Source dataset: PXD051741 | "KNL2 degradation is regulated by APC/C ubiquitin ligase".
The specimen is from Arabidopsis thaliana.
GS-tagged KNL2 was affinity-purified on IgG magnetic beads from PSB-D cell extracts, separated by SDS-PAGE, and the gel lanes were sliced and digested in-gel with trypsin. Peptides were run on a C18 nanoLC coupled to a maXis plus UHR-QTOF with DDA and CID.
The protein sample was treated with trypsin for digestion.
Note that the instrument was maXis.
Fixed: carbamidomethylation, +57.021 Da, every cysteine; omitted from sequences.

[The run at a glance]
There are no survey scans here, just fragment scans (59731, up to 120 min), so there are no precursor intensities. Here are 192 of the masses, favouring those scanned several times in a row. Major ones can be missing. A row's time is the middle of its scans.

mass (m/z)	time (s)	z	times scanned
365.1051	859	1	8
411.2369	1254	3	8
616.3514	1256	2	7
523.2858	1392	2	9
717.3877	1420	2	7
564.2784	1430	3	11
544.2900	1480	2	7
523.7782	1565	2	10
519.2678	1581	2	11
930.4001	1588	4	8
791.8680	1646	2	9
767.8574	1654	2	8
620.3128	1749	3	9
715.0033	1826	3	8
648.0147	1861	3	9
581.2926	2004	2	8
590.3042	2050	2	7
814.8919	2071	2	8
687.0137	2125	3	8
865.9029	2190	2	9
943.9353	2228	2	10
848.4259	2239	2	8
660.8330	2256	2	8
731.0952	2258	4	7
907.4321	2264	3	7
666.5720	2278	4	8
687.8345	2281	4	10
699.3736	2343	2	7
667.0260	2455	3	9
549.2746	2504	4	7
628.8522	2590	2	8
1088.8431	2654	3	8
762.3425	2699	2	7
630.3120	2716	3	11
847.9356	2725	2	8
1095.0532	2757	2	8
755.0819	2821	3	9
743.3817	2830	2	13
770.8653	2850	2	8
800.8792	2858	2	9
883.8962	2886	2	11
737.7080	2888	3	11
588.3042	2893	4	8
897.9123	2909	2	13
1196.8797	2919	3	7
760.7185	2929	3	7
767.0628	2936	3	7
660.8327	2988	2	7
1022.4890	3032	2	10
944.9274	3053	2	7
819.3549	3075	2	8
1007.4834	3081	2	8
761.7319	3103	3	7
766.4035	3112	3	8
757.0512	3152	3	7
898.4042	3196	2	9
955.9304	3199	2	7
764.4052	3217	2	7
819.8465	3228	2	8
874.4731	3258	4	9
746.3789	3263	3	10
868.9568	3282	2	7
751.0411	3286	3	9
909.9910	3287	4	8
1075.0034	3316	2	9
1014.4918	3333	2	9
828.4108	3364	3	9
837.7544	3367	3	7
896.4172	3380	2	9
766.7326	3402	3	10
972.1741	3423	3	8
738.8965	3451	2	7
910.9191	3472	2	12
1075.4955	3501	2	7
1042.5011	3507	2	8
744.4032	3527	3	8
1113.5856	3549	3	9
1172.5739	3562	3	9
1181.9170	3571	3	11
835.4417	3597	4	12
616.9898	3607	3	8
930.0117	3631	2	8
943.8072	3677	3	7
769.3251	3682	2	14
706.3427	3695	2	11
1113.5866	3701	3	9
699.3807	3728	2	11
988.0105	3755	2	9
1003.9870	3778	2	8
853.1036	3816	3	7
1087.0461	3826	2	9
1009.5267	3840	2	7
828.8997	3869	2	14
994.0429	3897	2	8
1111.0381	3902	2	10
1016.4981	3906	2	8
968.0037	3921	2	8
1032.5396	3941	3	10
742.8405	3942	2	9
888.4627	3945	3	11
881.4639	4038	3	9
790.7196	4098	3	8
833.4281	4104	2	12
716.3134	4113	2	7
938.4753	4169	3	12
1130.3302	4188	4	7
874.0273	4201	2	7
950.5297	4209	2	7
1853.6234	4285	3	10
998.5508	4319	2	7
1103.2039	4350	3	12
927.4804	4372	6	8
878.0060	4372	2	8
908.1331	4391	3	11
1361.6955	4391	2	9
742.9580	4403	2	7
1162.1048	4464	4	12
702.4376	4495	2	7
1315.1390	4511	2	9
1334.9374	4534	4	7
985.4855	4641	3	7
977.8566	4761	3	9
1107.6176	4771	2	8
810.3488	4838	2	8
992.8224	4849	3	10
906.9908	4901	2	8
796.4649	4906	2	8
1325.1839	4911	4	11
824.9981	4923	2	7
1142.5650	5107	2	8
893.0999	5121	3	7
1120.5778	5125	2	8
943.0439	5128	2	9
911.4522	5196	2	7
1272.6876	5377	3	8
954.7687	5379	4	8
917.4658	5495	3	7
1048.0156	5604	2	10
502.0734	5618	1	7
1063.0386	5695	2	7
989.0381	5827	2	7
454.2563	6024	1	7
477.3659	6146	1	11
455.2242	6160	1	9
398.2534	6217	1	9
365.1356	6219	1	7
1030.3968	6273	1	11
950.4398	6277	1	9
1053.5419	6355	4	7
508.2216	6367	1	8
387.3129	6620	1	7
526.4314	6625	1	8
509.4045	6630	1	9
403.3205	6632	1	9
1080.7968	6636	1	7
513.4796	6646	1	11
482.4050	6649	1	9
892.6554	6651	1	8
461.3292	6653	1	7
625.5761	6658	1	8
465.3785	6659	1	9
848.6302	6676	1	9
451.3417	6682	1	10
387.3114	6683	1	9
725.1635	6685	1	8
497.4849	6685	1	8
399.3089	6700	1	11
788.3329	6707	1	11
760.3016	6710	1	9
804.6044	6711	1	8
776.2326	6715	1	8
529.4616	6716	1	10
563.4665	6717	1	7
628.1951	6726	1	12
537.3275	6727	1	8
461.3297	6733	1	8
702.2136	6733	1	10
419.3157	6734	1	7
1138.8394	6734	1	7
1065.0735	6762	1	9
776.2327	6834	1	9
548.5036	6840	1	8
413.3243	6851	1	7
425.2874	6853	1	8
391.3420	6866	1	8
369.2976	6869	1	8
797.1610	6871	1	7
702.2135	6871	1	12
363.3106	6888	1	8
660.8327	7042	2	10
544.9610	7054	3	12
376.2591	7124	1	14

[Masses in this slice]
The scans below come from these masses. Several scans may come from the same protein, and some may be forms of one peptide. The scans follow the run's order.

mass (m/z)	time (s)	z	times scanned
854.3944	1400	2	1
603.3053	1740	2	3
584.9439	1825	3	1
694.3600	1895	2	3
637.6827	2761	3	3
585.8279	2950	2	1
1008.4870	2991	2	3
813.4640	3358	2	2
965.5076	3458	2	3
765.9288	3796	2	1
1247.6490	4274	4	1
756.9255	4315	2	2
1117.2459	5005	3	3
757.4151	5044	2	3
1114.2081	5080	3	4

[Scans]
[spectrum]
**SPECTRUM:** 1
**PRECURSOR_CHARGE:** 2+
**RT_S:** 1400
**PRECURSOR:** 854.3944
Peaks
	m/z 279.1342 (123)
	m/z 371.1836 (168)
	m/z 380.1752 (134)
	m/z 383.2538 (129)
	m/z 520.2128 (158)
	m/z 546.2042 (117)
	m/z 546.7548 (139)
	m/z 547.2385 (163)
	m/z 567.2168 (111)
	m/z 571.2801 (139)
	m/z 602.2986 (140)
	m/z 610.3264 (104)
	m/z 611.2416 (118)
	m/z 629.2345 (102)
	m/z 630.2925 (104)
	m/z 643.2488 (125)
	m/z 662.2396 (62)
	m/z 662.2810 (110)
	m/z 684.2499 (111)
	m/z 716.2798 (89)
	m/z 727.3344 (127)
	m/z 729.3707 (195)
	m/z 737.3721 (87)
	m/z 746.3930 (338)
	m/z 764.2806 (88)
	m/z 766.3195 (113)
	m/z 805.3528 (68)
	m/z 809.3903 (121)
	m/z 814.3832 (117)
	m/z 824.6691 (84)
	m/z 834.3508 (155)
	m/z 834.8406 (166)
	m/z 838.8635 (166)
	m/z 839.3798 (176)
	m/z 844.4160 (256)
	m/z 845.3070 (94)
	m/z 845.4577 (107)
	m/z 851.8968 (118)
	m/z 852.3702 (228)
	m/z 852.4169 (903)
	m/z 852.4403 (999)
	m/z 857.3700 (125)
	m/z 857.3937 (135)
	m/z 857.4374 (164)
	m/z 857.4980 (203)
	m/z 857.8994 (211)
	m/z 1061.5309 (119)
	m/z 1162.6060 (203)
Leading candidate: DSVDETSEVPHVEHK [0.90]
Ions assigned: 546.2042 b5, 629.2345 b6-H2O, 716.2798 b7-H2O, 729.3707 y6-NH3, 746.3930 y6, 845.3070 b8-H2O, 845.4577 y7, 1061.5309 y9, 1162.6060 y10

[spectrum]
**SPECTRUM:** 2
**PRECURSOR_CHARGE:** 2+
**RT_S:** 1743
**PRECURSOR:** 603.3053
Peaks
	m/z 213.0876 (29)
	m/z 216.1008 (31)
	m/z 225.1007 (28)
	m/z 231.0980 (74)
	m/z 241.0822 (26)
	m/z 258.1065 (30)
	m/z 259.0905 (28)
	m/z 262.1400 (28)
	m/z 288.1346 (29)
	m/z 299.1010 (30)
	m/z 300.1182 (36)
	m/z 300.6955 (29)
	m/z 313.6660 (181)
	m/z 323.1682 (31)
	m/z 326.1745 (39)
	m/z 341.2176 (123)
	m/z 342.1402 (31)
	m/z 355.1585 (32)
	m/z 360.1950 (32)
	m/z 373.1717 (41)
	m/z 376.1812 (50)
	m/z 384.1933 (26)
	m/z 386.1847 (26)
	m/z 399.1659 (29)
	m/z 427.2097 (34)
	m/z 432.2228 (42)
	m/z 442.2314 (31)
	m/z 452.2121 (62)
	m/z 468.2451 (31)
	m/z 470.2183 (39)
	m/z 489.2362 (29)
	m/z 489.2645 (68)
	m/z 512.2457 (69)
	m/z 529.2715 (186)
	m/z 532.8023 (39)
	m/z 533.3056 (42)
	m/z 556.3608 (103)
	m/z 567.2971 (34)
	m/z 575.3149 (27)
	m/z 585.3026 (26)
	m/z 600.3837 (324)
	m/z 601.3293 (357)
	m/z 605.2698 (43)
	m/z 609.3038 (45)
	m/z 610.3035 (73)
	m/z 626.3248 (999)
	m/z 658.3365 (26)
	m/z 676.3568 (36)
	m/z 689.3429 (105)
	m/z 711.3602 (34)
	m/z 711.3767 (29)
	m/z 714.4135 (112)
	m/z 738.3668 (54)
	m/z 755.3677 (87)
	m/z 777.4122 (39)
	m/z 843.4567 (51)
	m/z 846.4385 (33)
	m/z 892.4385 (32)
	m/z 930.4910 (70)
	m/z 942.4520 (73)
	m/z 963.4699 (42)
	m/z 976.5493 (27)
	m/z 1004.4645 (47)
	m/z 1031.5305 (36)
Leading candidate: SSTSELPLSER [0.90]
Ions assigned: 258.1065 b3-H2O, 601.3293 y5, 605.2698 b6, 714.4135 y6, 843.4567 y7, 930.4910 y8, 1031.5305 y9

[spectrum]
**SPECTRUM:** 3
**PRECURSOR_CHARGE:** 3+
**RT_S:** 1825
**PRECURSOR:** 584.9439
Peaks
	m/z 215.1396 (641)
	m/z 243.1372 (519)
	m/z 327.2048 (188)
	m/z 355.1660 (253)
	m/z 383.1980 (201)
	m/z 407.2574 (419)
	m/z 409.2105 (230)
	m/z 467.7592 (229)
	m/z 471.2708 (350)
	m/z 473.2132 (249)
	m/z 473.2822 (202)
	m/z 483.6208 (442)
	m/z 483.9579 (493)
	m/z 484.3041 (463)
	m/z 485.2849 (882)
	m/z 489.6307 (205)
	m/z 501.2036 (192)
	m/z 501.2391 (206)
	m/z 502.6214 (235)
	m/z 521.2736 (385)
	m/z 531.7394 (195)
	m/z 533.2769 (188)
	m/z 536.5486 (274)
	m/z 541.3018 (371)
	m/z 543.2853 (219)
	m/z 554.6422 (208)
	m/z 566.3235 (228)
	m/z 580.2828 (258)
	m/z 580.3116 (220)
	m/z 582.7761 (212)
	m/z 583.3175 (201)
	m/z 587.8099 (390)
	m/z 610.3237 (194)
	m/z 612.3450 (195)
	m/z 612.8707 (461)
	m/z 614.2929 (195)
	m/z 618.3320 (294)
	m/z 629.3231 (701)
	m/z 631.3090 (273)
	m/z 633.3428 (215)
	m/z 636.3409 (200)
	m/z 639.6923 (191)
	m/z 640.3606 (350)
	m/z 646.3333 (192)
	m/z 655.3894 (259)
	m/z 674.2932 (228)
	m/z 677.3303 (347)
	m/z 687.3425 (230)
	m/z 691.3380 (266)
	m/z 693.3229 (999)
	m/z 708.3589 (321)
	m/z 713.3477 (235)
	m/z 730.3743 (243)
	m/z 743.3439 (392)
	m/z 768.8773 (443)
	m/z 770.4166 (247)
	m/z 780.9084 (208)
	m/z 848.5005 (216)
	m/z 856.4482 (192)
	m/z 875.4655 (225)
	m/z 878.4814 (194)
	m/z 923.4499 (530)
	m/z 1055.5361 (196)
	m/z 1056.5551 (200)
Leading candidate: SEYEAHLSQQEYIR [0.90]
Ions assigned: 580.3116 y4, 687.3425 y11++, 691.3380 y5-NH3, 708.3589 y5, 768.8773 y12++, 923.4499 y7

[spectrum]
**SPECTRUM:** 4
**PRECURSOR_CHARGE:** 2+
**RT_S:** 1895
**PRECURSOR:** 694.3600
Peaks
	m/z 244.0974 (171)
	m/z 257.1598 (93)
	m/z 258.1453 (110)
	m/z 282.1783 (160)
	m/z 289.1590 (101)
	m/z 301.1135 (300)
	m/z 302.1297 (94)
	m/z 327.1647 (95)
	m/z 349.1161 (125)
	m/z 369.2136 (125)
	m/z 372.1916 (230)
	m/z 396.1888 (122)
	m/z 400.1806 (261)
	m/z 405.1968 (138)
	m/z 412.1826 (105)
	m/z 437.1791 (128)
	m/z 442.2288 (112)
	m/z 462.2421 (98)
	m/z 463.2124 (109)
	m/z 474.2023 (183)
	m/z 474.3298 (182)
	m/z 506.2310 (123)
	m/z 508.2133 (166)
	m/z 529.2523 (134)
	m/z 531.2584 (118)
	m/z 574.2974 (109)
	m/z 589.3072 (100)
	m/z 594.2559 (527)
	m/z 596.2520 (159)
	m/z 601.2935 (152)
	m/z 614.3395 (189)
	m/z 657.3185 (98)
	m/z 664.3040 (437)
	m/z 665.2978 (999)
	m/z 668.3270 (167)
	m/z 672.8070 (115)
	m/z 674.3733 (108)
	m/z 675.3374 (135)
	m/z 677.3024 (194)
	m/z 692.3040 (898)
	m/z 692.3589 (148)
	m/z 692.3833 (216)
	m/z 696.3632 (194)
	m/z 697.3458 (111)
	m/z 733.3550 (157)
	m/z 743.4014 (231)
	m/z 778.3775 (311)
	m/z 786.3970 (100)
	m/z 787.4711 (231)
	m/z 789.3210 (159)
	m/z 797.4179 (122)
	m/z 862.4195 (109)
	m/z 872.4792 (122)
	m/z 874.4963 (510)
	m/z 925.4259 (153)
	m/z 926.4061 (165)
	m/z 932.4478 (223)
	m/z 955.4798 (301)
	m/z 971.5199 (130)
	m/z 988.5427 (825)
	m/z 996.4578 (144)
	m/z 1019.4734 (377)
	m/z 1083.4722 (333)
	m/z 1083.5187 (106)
Leading candidate: DANVNSGQQLLTK [0.90]
Ions assigned: 301.1135 b3, 400.1806 b4, 474.3298 y4, 787.4711 y7, 874.4963 y8, 971.5199 y9-NH3, 988.5427 y9

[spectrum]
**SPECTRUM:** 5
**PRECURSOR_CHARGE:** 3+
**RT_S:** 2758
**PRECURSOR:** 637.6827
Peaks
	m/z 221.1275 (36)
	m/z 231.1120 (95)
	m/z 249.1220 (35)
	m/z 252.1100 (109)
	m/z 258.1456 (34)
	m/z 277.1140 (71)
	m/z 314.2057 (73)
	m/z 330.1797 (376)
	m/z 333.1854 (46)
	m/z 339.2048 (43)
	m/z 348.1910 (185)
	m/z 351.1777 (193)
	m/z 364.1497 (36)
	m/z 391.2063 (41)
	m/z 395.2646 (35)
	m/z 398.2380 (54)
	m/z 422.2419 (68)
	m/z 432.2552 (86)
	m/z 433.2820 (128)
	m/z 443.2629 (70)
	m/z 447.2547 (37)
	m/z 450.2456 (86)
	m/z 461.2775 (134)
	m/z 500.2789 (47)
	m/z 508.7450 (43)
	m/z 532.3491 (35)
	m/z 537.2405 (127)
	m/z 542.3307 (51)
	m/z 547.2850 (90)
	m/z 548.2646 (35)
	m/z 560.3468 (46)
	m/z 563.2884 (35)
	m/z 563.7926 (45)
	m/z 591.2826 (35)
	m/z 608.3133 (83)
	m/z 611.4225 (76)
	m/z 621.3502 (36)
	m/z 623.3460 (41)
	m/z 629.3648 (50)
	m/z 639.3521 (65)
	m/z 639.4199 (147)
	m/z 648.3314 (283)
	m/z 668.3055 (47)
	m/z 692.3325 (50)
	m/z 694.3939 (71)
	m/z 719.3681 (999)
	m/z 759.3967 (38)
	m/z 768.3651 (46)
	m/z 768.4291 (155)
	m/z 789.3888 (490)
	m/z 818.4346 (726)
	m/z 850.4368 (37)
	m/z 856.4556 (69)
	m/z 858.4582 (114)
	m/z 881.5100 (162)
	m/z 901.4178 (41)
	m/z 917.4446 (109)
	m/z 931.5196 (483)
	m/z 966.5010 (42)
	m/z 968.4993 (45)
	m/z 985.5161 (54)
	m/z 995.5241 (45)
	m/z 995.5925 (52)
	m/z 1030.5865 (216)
Leading candidate: SDVKPLQIIQPEGPSFR [0.90]
Ions assigned: 391.2063 y3-H2O, 432.2552 b8-H2O++, 563.2884 y5, 563.7926 y10-NH3++, 623.3460 b6-NH3, 692.3325 y6, 694.3939 b13-H2O++, 768.4291 b7, 789.3888 y7, 881.5100 b8, 917.4446 y8

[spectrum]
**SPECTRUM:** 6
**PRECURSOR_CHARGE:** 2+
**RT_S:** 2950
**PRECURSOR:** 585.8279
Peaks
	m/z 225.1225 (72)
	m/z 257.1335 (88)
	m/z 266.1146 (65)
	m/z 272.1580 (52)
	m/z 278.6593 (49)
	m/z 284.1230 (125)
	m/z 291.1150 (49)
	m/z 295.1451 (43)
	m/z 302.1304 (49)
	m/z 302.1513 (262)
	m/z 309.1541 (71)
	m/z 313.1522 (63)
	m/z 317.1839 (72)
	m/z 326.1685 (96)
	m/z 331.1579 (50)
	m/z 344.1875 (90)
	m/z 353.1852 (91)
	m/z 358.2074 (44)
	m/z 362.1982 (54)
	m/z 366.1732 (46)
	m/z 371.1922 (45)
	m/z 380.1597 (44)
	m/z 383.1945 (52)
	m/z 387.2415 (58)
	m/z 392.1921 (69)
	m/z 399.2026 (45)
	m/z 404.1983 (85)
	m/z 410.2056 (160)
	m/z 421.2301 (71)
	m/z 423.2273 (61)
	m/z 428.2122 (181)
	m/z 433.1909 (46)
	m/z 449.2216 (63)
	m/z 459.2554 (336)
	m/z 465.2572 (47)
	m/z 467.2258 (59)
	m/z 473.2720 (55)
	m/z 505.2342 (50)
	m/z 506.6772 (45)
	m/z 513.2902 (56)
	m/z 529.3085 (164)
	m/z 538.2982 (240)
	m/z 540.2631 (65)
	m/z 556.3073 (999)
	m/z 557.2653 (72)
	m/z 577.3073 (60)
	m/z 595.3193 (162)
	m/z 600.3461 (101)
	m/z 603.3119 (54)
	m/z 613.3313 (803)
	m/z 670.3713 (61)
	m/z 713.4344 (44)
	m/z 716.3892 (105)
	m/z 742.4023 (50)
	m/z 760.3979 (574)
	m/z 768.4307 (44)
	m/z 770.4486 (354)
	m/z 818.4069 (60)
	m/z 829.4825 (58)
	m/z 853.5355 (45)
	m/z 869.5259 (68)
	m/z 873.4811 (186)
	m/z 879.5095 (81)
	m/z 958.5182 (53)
Leading candidate: (ac)-ASTVGLAPGLSR [0.90]
Ions assigned: 284.1230 b3-H2O, 302.1304 b3, 358.2074 y3-NH3, 383.1945 b4-H2O, 529.3085 y5, 577.3073 prec-NH3++, 600.3461 y6, 713.4344 y7, 770.4486 y8, 869.5259 y9

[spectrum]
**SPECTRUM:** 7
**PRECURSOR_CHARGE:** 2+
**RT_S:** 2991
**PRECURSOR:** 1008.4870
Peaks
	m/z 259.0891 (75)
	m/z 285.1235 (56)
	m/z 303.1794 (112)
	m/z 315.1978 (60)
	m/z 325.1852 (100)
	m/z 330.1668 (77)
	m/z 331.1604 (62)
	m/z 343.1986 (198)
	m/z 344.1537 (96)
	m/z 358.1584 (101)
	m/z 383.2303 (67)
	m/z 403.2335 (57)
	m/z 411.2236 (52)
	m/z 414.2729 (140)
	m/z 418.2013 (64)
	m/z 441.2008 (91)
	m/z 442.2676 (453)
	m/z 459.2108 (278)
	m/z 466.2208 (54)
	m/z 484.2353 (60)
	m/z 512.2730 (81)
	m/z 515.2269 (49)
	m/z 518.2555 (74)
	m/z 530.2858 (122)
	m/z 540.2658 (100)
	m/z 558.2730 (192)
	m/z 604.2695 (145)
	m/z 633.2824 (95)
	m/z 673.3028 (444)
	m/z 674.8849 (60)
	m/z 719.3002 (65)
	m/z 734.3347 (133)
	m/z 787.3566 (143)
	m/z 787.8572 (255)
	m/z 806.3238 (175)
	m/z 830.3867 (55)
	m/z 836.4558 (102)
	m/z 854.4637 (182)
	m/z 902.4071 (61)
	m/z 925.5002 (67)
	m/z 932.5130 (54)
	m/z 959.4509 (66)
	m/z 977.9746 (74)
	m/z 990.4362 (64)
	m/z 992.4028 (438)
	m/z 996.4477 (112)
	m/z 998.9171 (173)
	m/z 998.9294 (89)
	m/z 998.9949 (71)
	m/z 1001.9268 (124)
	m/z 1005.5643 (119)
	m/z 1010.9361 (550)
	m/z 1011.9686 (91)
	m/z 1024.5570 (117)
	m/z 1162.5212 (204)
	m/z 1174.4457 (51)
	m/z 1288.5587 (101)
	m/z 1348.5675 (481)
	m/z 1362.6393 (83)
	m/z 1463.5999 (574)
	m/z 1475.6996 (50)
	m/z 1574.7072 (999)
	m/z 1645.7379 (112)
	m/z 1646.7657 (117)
Leading candidate: LVSAAPDTVAVWSDADDQR [0.99]
Ions assigned: 303.1794 y2, 414.2729 a5, 418.2013 y3, 442.2676 b5, 515.2269 y4-H2O, 604.2695 y5, 673.3028 y12-NH3++, 719.3002 y6, 787.8572 y14++, 806.3238 y7, 836.4558 b9-H2O, 854.4637 b9, 902.4071 y17++, 925.5002 b10, 992.4028 y8, 1024.5570 b11, 1162.5212 y10, 1362.6393 y12, 1574.7072 y14, 1645.7379 y15

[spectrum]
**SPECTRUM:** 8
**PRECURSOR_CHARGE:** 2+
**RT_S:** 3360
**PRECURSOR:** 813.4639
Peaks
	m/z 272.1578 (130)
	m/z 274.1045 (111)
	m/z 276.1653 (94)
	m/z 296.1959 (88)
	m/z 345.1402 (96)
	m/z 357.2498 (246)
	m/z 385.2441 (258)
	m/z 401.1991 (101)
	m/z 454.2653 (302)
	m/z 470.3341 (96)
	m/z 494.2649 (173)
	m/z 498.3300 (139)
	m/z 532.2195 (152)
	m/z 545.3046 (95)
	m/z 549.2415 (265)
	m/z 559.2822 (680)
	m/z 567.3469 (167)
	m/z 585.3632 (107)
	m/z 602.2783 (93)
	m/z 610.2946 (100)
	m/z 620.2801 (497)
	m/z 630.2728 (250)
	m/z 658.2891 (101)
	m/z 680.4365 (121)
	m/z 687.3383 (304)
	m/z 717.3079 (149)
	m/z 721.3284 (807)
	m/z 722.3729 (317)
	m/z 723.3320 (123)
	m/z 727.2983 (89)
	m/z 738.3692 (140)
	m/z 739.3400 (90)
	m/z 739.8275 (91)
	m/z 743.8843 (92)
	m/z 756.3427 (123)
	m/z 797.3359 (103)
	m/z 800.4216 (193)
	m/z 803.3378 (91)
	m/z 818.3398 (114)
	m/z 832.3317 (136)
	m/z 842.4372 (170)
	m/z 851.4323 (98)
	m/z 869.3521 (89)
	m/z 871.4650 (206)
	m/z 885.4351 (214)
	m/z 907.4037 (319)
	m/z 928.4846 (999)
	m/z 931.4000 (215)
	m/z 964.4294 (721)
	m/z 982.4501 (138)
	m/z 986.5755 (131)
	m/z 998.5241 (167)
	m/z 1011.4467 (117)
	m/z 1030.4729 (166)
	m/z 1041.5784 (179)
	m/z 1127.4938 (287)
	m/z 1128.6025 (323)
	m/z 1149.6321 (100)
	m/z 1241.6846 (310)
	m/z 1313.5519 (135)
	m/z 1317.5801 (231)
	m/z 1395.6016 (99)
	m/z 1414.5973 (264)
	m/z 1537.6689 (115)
Leading candidate: LTGILSLGALQPGETR [0.99]
Ions assigned: 272.1578 b3, 276.1653 y2, 357.2498 a4, 385.2441 b4, 470.3341 a5, 498.3300 b5, 559.2822 y5, 567.3469 b6-H2O, 585.3632 b6, 680.4365 b7-H2O, 687.3383 y6, 800.4216 y7, 871.4650 y8, 928.4846 y9, 1041.5784 y10, 1128.6025 y11, 1241.6846 y12

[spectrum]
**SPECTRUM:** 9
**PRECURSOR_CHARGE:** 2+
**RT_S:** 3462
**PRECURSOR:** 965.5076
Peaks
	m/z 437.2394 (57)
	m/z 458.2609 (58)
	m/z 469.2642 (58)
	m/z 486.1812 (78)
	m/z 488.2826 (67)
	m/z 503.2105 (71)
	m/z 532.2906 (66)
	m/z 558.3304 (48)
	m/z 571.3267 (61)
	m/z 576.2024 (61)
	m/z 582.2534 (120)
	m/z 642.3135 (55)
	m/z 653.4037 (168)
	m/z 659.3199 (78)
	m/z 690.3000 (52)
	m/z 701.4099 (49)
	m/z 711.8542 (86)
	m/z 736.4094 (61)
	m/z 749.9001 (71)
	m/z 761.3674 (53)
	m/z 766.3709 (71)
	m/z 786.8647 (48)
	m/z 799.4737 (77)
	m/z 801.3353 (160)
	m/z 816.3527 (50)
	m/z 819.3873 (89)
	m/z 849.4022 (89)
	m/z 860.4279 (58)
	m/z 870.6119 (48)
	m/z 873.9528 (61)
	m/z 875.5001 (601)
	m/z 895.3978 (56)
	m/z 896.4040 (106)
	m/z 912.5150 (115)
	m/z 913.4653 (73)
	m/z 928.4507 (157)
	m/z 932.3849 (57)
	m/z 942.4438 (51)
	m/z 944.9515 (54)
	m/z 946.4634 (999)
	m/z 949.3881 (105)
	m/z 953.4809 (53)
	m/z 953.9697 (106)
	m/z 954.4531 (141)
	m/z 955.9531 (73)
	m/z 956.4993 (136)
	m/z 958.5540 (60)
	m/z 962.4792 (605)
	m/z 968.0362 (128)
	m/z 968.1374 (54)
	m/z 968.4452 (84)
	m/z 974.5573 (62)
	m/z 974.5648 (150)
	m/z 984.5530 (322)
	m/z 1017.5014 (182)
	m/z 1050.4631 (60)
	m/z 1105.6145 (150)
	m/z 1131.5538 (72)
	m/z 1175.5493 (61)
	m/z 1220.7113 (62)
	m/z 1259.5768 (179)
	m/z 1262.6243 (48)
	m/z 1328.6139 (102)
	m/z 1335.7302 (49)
Leading candidate: VLLMTLQNAPPGLDYER [0.90]
Ions assigned: 558.3304 b5, 582.2534 y4, 653.4037 b6-H2O, 799.4737 b7, 849.4022 y7, 928.4507 y8-H2O, 946.4634 y8, 956.4993 prec-H2O++, 984.5530 b9, 1017.5014 y9, 1131.5538 y10

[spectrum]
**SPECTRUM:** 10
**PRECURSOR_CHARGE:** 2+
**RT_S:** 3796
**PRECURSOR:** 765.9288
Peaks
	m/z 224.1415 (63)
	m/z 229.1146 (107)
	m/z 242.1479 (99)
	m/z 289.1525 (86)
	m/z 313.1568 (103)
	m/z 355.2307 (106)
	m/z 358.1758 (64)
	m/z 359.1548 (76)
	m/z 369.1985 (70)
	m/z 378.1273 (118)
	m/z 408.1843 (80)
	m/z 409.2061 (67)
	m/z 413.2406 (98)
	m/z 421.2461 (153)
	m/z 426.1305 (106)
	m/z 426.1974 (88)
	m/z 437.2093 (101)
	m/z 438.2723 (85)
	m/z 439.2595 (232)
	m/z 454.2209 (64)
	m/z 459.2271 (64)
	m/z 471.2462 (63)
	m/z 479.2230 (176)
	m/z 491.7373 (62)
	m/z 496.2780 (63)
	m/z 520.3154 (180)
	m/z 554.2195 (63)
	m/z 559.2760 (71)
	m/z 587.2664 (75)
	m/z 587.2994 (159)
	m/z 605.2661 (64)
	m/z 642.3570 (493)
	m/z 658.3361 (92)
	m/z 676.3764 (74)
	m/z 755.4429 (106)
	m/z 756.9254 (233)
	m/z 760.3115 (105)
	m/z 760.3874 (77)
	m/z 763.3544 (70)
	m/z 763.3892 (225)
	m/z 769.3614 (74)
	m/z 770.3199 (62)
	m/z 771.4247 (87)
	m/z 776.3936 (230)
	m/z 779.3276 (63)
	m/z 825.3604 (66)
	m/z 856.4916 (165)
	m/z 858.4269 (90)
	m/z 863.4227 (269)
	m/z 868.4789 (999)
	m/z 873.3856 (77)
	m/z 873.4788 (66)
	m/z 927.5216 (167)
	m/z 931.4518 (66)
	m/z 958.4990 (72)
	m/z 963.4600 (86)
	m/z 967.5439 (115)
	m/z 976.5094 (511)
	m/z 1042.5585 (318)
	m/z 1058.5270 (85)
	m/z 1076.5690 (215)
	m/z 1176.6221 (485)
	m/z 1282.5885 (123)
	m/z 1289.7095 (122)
Leading candidate: QLITVLSPLEFDR [0.99]
Ions assigned: 224.1415 b2-H2O, 242.1479 b2, 355.2307 b3, 437.2093 y3, 438.2723 b4-H2O, 439.2595 b4-NH3, 756.9254 prec-H2O++, 776.3936 y6, 863.4227 y7, 958.4990 y8-H2O, 976.5094 y8, 1176.6221 y10, 1289.7095 y11
Another precursor seems to contribute: DYM(ox)DSIGDSVDLVPIAAFHGR/3 at m/z 765.36, with 369.1985 y3, 426.1305 b3, 587.2994 y5, 658.3361 y6, 771.4247 y7, 868.4789 y8, 967.5439 y9

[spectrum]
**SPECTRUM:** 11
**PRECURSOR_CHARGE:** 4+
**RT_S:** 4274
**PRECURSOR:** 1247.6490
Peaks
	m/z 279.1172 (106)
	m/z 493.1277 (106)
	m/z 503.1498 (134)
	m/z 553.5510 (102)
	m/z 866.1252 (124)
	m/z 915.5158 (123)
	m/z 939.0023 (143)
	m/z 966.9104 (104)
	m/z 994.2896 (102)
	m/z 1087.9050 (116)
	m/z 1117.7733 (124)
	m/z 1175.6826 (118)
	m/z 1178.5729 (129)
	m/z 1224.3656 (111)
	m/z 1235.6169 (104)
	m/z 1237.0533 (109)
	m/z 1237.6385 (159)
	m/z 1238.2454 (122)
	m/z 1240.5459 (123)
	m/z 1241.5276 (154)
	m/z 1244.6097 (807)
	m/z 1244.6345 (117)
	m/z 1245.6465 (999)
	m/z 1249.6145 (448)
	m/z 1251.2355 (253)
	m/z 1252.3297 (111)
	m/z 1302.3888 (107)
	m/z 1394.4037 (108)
Leading candidate: unassigned

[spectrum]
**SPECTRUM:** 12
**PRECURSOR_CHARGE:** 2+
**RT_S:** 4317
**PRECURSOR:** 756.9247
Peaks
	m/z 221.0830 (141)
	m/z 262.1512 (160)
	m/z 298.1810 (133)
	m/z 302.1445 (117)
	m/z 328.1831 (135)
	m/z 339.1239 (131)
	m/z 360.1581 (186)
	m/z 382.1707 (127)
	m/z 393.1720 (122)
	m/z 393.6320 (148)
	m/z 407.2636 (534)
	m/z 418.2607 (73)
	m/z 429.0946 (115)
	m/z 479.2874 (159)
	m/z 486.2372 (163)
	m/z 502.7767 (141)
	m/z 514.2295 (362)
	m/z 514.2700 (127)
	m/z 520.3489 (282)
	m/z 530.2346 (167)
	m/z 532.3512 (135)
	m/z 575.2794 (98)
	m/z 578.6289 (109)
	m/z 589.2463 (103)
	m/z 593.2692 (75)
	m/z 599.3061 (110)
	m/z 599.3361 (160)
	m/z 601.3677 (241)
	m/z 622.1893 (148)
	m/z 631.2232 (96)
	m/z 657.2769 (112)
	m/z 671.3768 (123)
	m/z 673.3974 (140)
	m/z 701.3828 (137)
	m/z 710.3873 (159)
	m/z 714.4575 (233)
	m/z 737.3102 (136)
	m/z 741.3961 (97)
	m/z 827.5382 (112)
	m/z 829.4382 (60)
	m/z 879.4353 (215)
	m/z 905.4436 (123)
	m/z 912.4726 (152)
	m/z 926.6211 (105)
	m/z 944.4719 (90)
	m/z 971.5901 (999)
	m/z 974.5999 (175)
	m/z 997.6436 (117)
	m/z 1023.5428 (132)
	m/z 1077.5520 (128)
Leading candidate: ATPDMAVILLEIAR [0.90]
Ions assigned: 601.3677 y5, 714.4575 y6, 827.5382 y7, 912.4726 b9, 926.6211 y8, 997.6436 y9

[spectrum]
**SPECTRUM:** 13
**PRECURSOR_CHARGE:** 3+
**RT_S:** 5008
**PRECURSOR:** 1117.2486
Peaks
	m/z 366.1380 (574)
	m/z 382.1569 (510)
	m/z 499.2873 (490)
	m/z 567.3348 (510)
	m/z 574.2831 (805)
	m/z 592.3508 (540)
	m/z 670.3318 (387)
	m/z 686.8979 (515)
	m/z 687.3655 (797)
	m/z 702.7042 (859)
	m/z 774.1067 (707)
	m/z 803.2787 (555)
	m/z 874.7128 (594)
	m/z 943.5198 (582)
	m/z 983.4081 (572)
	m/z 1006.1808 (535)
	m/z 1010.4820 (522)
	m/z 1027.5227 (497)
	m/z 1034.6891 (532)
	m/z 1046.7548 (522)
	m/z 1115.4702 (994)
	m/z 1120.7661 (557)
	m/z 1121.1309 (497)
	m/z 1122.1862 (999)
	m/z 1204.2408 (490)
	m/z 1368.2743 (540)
Leading candidate: unidentified

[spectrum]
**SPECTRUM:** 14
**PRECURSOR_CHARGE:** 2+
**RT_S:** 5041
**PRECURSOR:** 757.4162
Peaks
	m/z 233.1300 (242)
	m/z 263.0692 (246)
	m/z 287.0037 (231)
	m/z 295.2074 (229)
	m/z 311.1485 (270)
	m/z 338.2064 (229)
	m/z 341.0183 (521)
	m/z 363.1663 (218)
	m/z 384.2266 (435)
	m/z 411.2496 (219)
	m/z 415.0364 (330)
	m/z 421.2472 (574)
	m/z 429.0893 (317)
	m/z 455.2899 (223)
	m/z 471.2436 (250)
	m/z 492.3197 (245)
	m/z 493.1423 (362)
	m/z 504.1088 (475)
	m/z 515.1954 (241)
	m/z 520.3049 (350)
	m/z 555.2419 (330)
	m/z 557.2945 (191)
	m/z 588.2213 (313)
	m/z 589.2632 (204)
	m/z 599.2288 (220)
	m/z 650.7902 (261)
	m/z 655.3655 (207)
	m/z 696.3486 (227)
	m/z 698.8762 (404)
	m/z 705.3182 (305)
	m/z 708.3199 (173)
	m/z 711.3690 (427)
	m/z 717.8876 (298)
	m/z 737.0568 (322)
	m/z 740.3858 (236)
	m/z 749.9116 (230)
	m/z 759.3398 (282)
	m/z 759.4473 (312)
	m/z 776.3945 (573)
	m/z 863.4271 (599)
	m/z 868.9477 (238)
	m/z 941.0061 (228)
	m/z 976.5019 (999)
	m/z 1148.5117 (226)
Compared with scan 10, this peptide measures about 17.03 Da lighter. Shared peaks include that scan's y6, y7 and y8. Moved by the same mass: that scan's b3 to 338.2064.
Leading candidate: (pyro)-QLITVLSPLEFDR [0.90]
Ions assigned: 338.2064 b3, 421.2472 b4-H2O, 520.3049 b5-H2O, 776.3945 y6, 863.4271 y7, 976.5019 y8

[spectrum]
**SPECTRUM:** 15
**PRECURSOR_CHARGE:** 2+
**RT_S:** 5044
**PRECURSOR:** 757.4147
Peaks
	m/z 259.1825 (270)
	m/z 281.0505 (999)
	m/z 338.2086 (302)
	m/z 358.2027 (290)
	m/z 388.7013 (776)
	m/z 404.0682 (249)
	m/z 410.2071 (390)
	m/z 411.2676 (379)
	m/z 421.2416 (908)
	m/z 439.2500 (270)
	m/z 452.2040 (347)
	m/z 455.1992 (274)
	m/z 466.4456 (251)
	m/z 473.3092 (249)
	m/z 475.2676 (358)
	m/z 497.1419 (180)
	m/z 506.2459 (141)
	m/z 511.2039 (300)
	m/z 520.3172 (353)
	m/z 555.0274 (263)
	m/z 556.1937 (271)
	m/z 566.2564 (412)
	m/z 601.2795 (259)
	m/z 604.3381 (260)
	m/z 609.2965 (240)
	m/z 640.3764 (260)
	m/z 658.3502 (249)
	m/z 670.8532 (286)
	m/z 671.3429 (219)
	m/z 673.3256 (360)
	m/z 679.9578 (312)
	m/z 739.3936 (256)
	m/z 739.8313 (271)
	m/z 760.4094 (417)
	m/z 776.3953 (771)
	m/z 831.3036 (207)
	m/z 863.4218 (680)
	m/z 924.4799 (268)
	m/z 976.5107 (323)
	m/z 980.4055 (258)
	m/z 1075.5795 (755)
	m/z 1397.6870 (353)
Same precursor as scan 14 and at about the same time. Recurring here: that scan's b3, y6, y7 and y8.
Leading candidate: (pyro)-QLITVLSPLEFDR [0.99]
Ions assigned: 338.2086 b3, 388.7013 y6++, 421.2416 b4-H2O, 520.3172 b5-H2O, 566.2564 y4, 776.3953 y6, 863.4218 y7, 976.5107 y8, 1075.5795 y9

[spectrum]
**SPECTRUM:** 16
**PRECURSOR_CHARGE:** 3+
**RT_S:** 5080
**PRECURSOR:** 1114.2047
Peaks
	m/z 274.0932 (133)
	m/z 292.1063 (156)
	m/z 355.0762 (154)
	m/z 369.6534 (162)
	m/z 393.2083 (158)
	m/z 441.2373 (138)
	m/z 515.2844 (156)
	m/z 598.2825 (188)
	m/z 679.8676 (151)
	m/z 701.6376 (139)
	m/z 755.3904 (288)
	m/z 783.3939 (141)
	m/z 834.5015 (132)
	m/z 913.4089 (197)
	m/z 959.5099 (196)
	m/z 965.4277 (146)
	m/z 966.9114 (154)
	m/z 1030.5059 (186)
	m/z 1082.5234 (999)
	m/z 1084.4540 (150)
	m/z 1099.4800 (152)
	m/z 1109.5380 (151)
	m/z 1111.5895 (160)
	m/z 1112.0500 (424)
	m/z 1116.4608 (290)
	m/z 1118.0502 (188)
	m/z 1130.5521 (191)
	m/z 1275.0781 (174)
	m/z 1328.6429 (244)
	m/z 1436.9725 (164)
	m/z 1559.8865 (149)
Leading candidate: none found

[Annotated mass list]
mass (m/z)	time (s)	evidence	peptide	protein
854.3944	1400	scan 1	DSVDETSEVPHVEHK	Protein kinase domain-containing protein (A0A384KAM9)
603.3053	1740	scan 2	SSTSELPLSER	COG6
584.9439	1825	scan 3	SEYEAHLSQQEYIR	Protein kinase domain-containing protein (A0A384KAM9)
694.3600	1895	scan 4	DANVNSGQQLLTK	Protein kinase domain-containing protein (A0A384KAM9)
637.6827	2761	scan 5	SDVKPLQIIQPEGPSFR	CuAOzeta
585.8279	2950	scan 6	(ac)-ASTVGLAPGLSR	COG6
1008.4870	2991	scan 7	LVSAAPDTVAVWSDADDQR	CuAOzeta
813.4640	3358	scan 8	LTGILSLGALQPGETR	CuAOzeta
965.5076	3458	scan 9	VLLMTLQNAPPGLDYER	Protein kinase domain-containing protein (A0A384KAM9)
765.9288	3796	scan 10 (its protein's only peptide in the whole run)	QLITVLSPLEFDR	At4g19440 (rests on one peptide)
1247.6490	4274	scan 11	unknown	-
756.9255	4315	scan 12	ATPDMAVILLEIAR	TASH3
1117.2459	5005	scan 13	unknown	-
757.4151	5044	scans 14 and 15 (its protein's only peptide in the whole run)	(pyro)-QLITVLSPLEFDR	At4g19440 (rests on one peptide)
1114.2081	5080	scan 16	unknown	-

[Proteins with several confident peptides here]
- Scans 1, 3, 4 and 9: 4 peptides of Protein kinase domain-containing protein (At5g14720, A0A384KAM9). These scans cover residues 226-242, 317-330, 434-446 and 524-538 of its 674 residues.
- Scans 2 and 6: 2 peptides of Conserved oligomeric Golgi complex subunit 6 (COG6, Q6NMI3). These scans cover residues 2-13 and 583-593 of its 680 residues.
- Scans 5, 7 and 8: 3 peptides of Amine oxidase [copper-containing] zeta, peroxisomal (CuAOzeta, Q8L866). These scans cover residues 23-41, 329-345 and 516-531 of its 776 residues.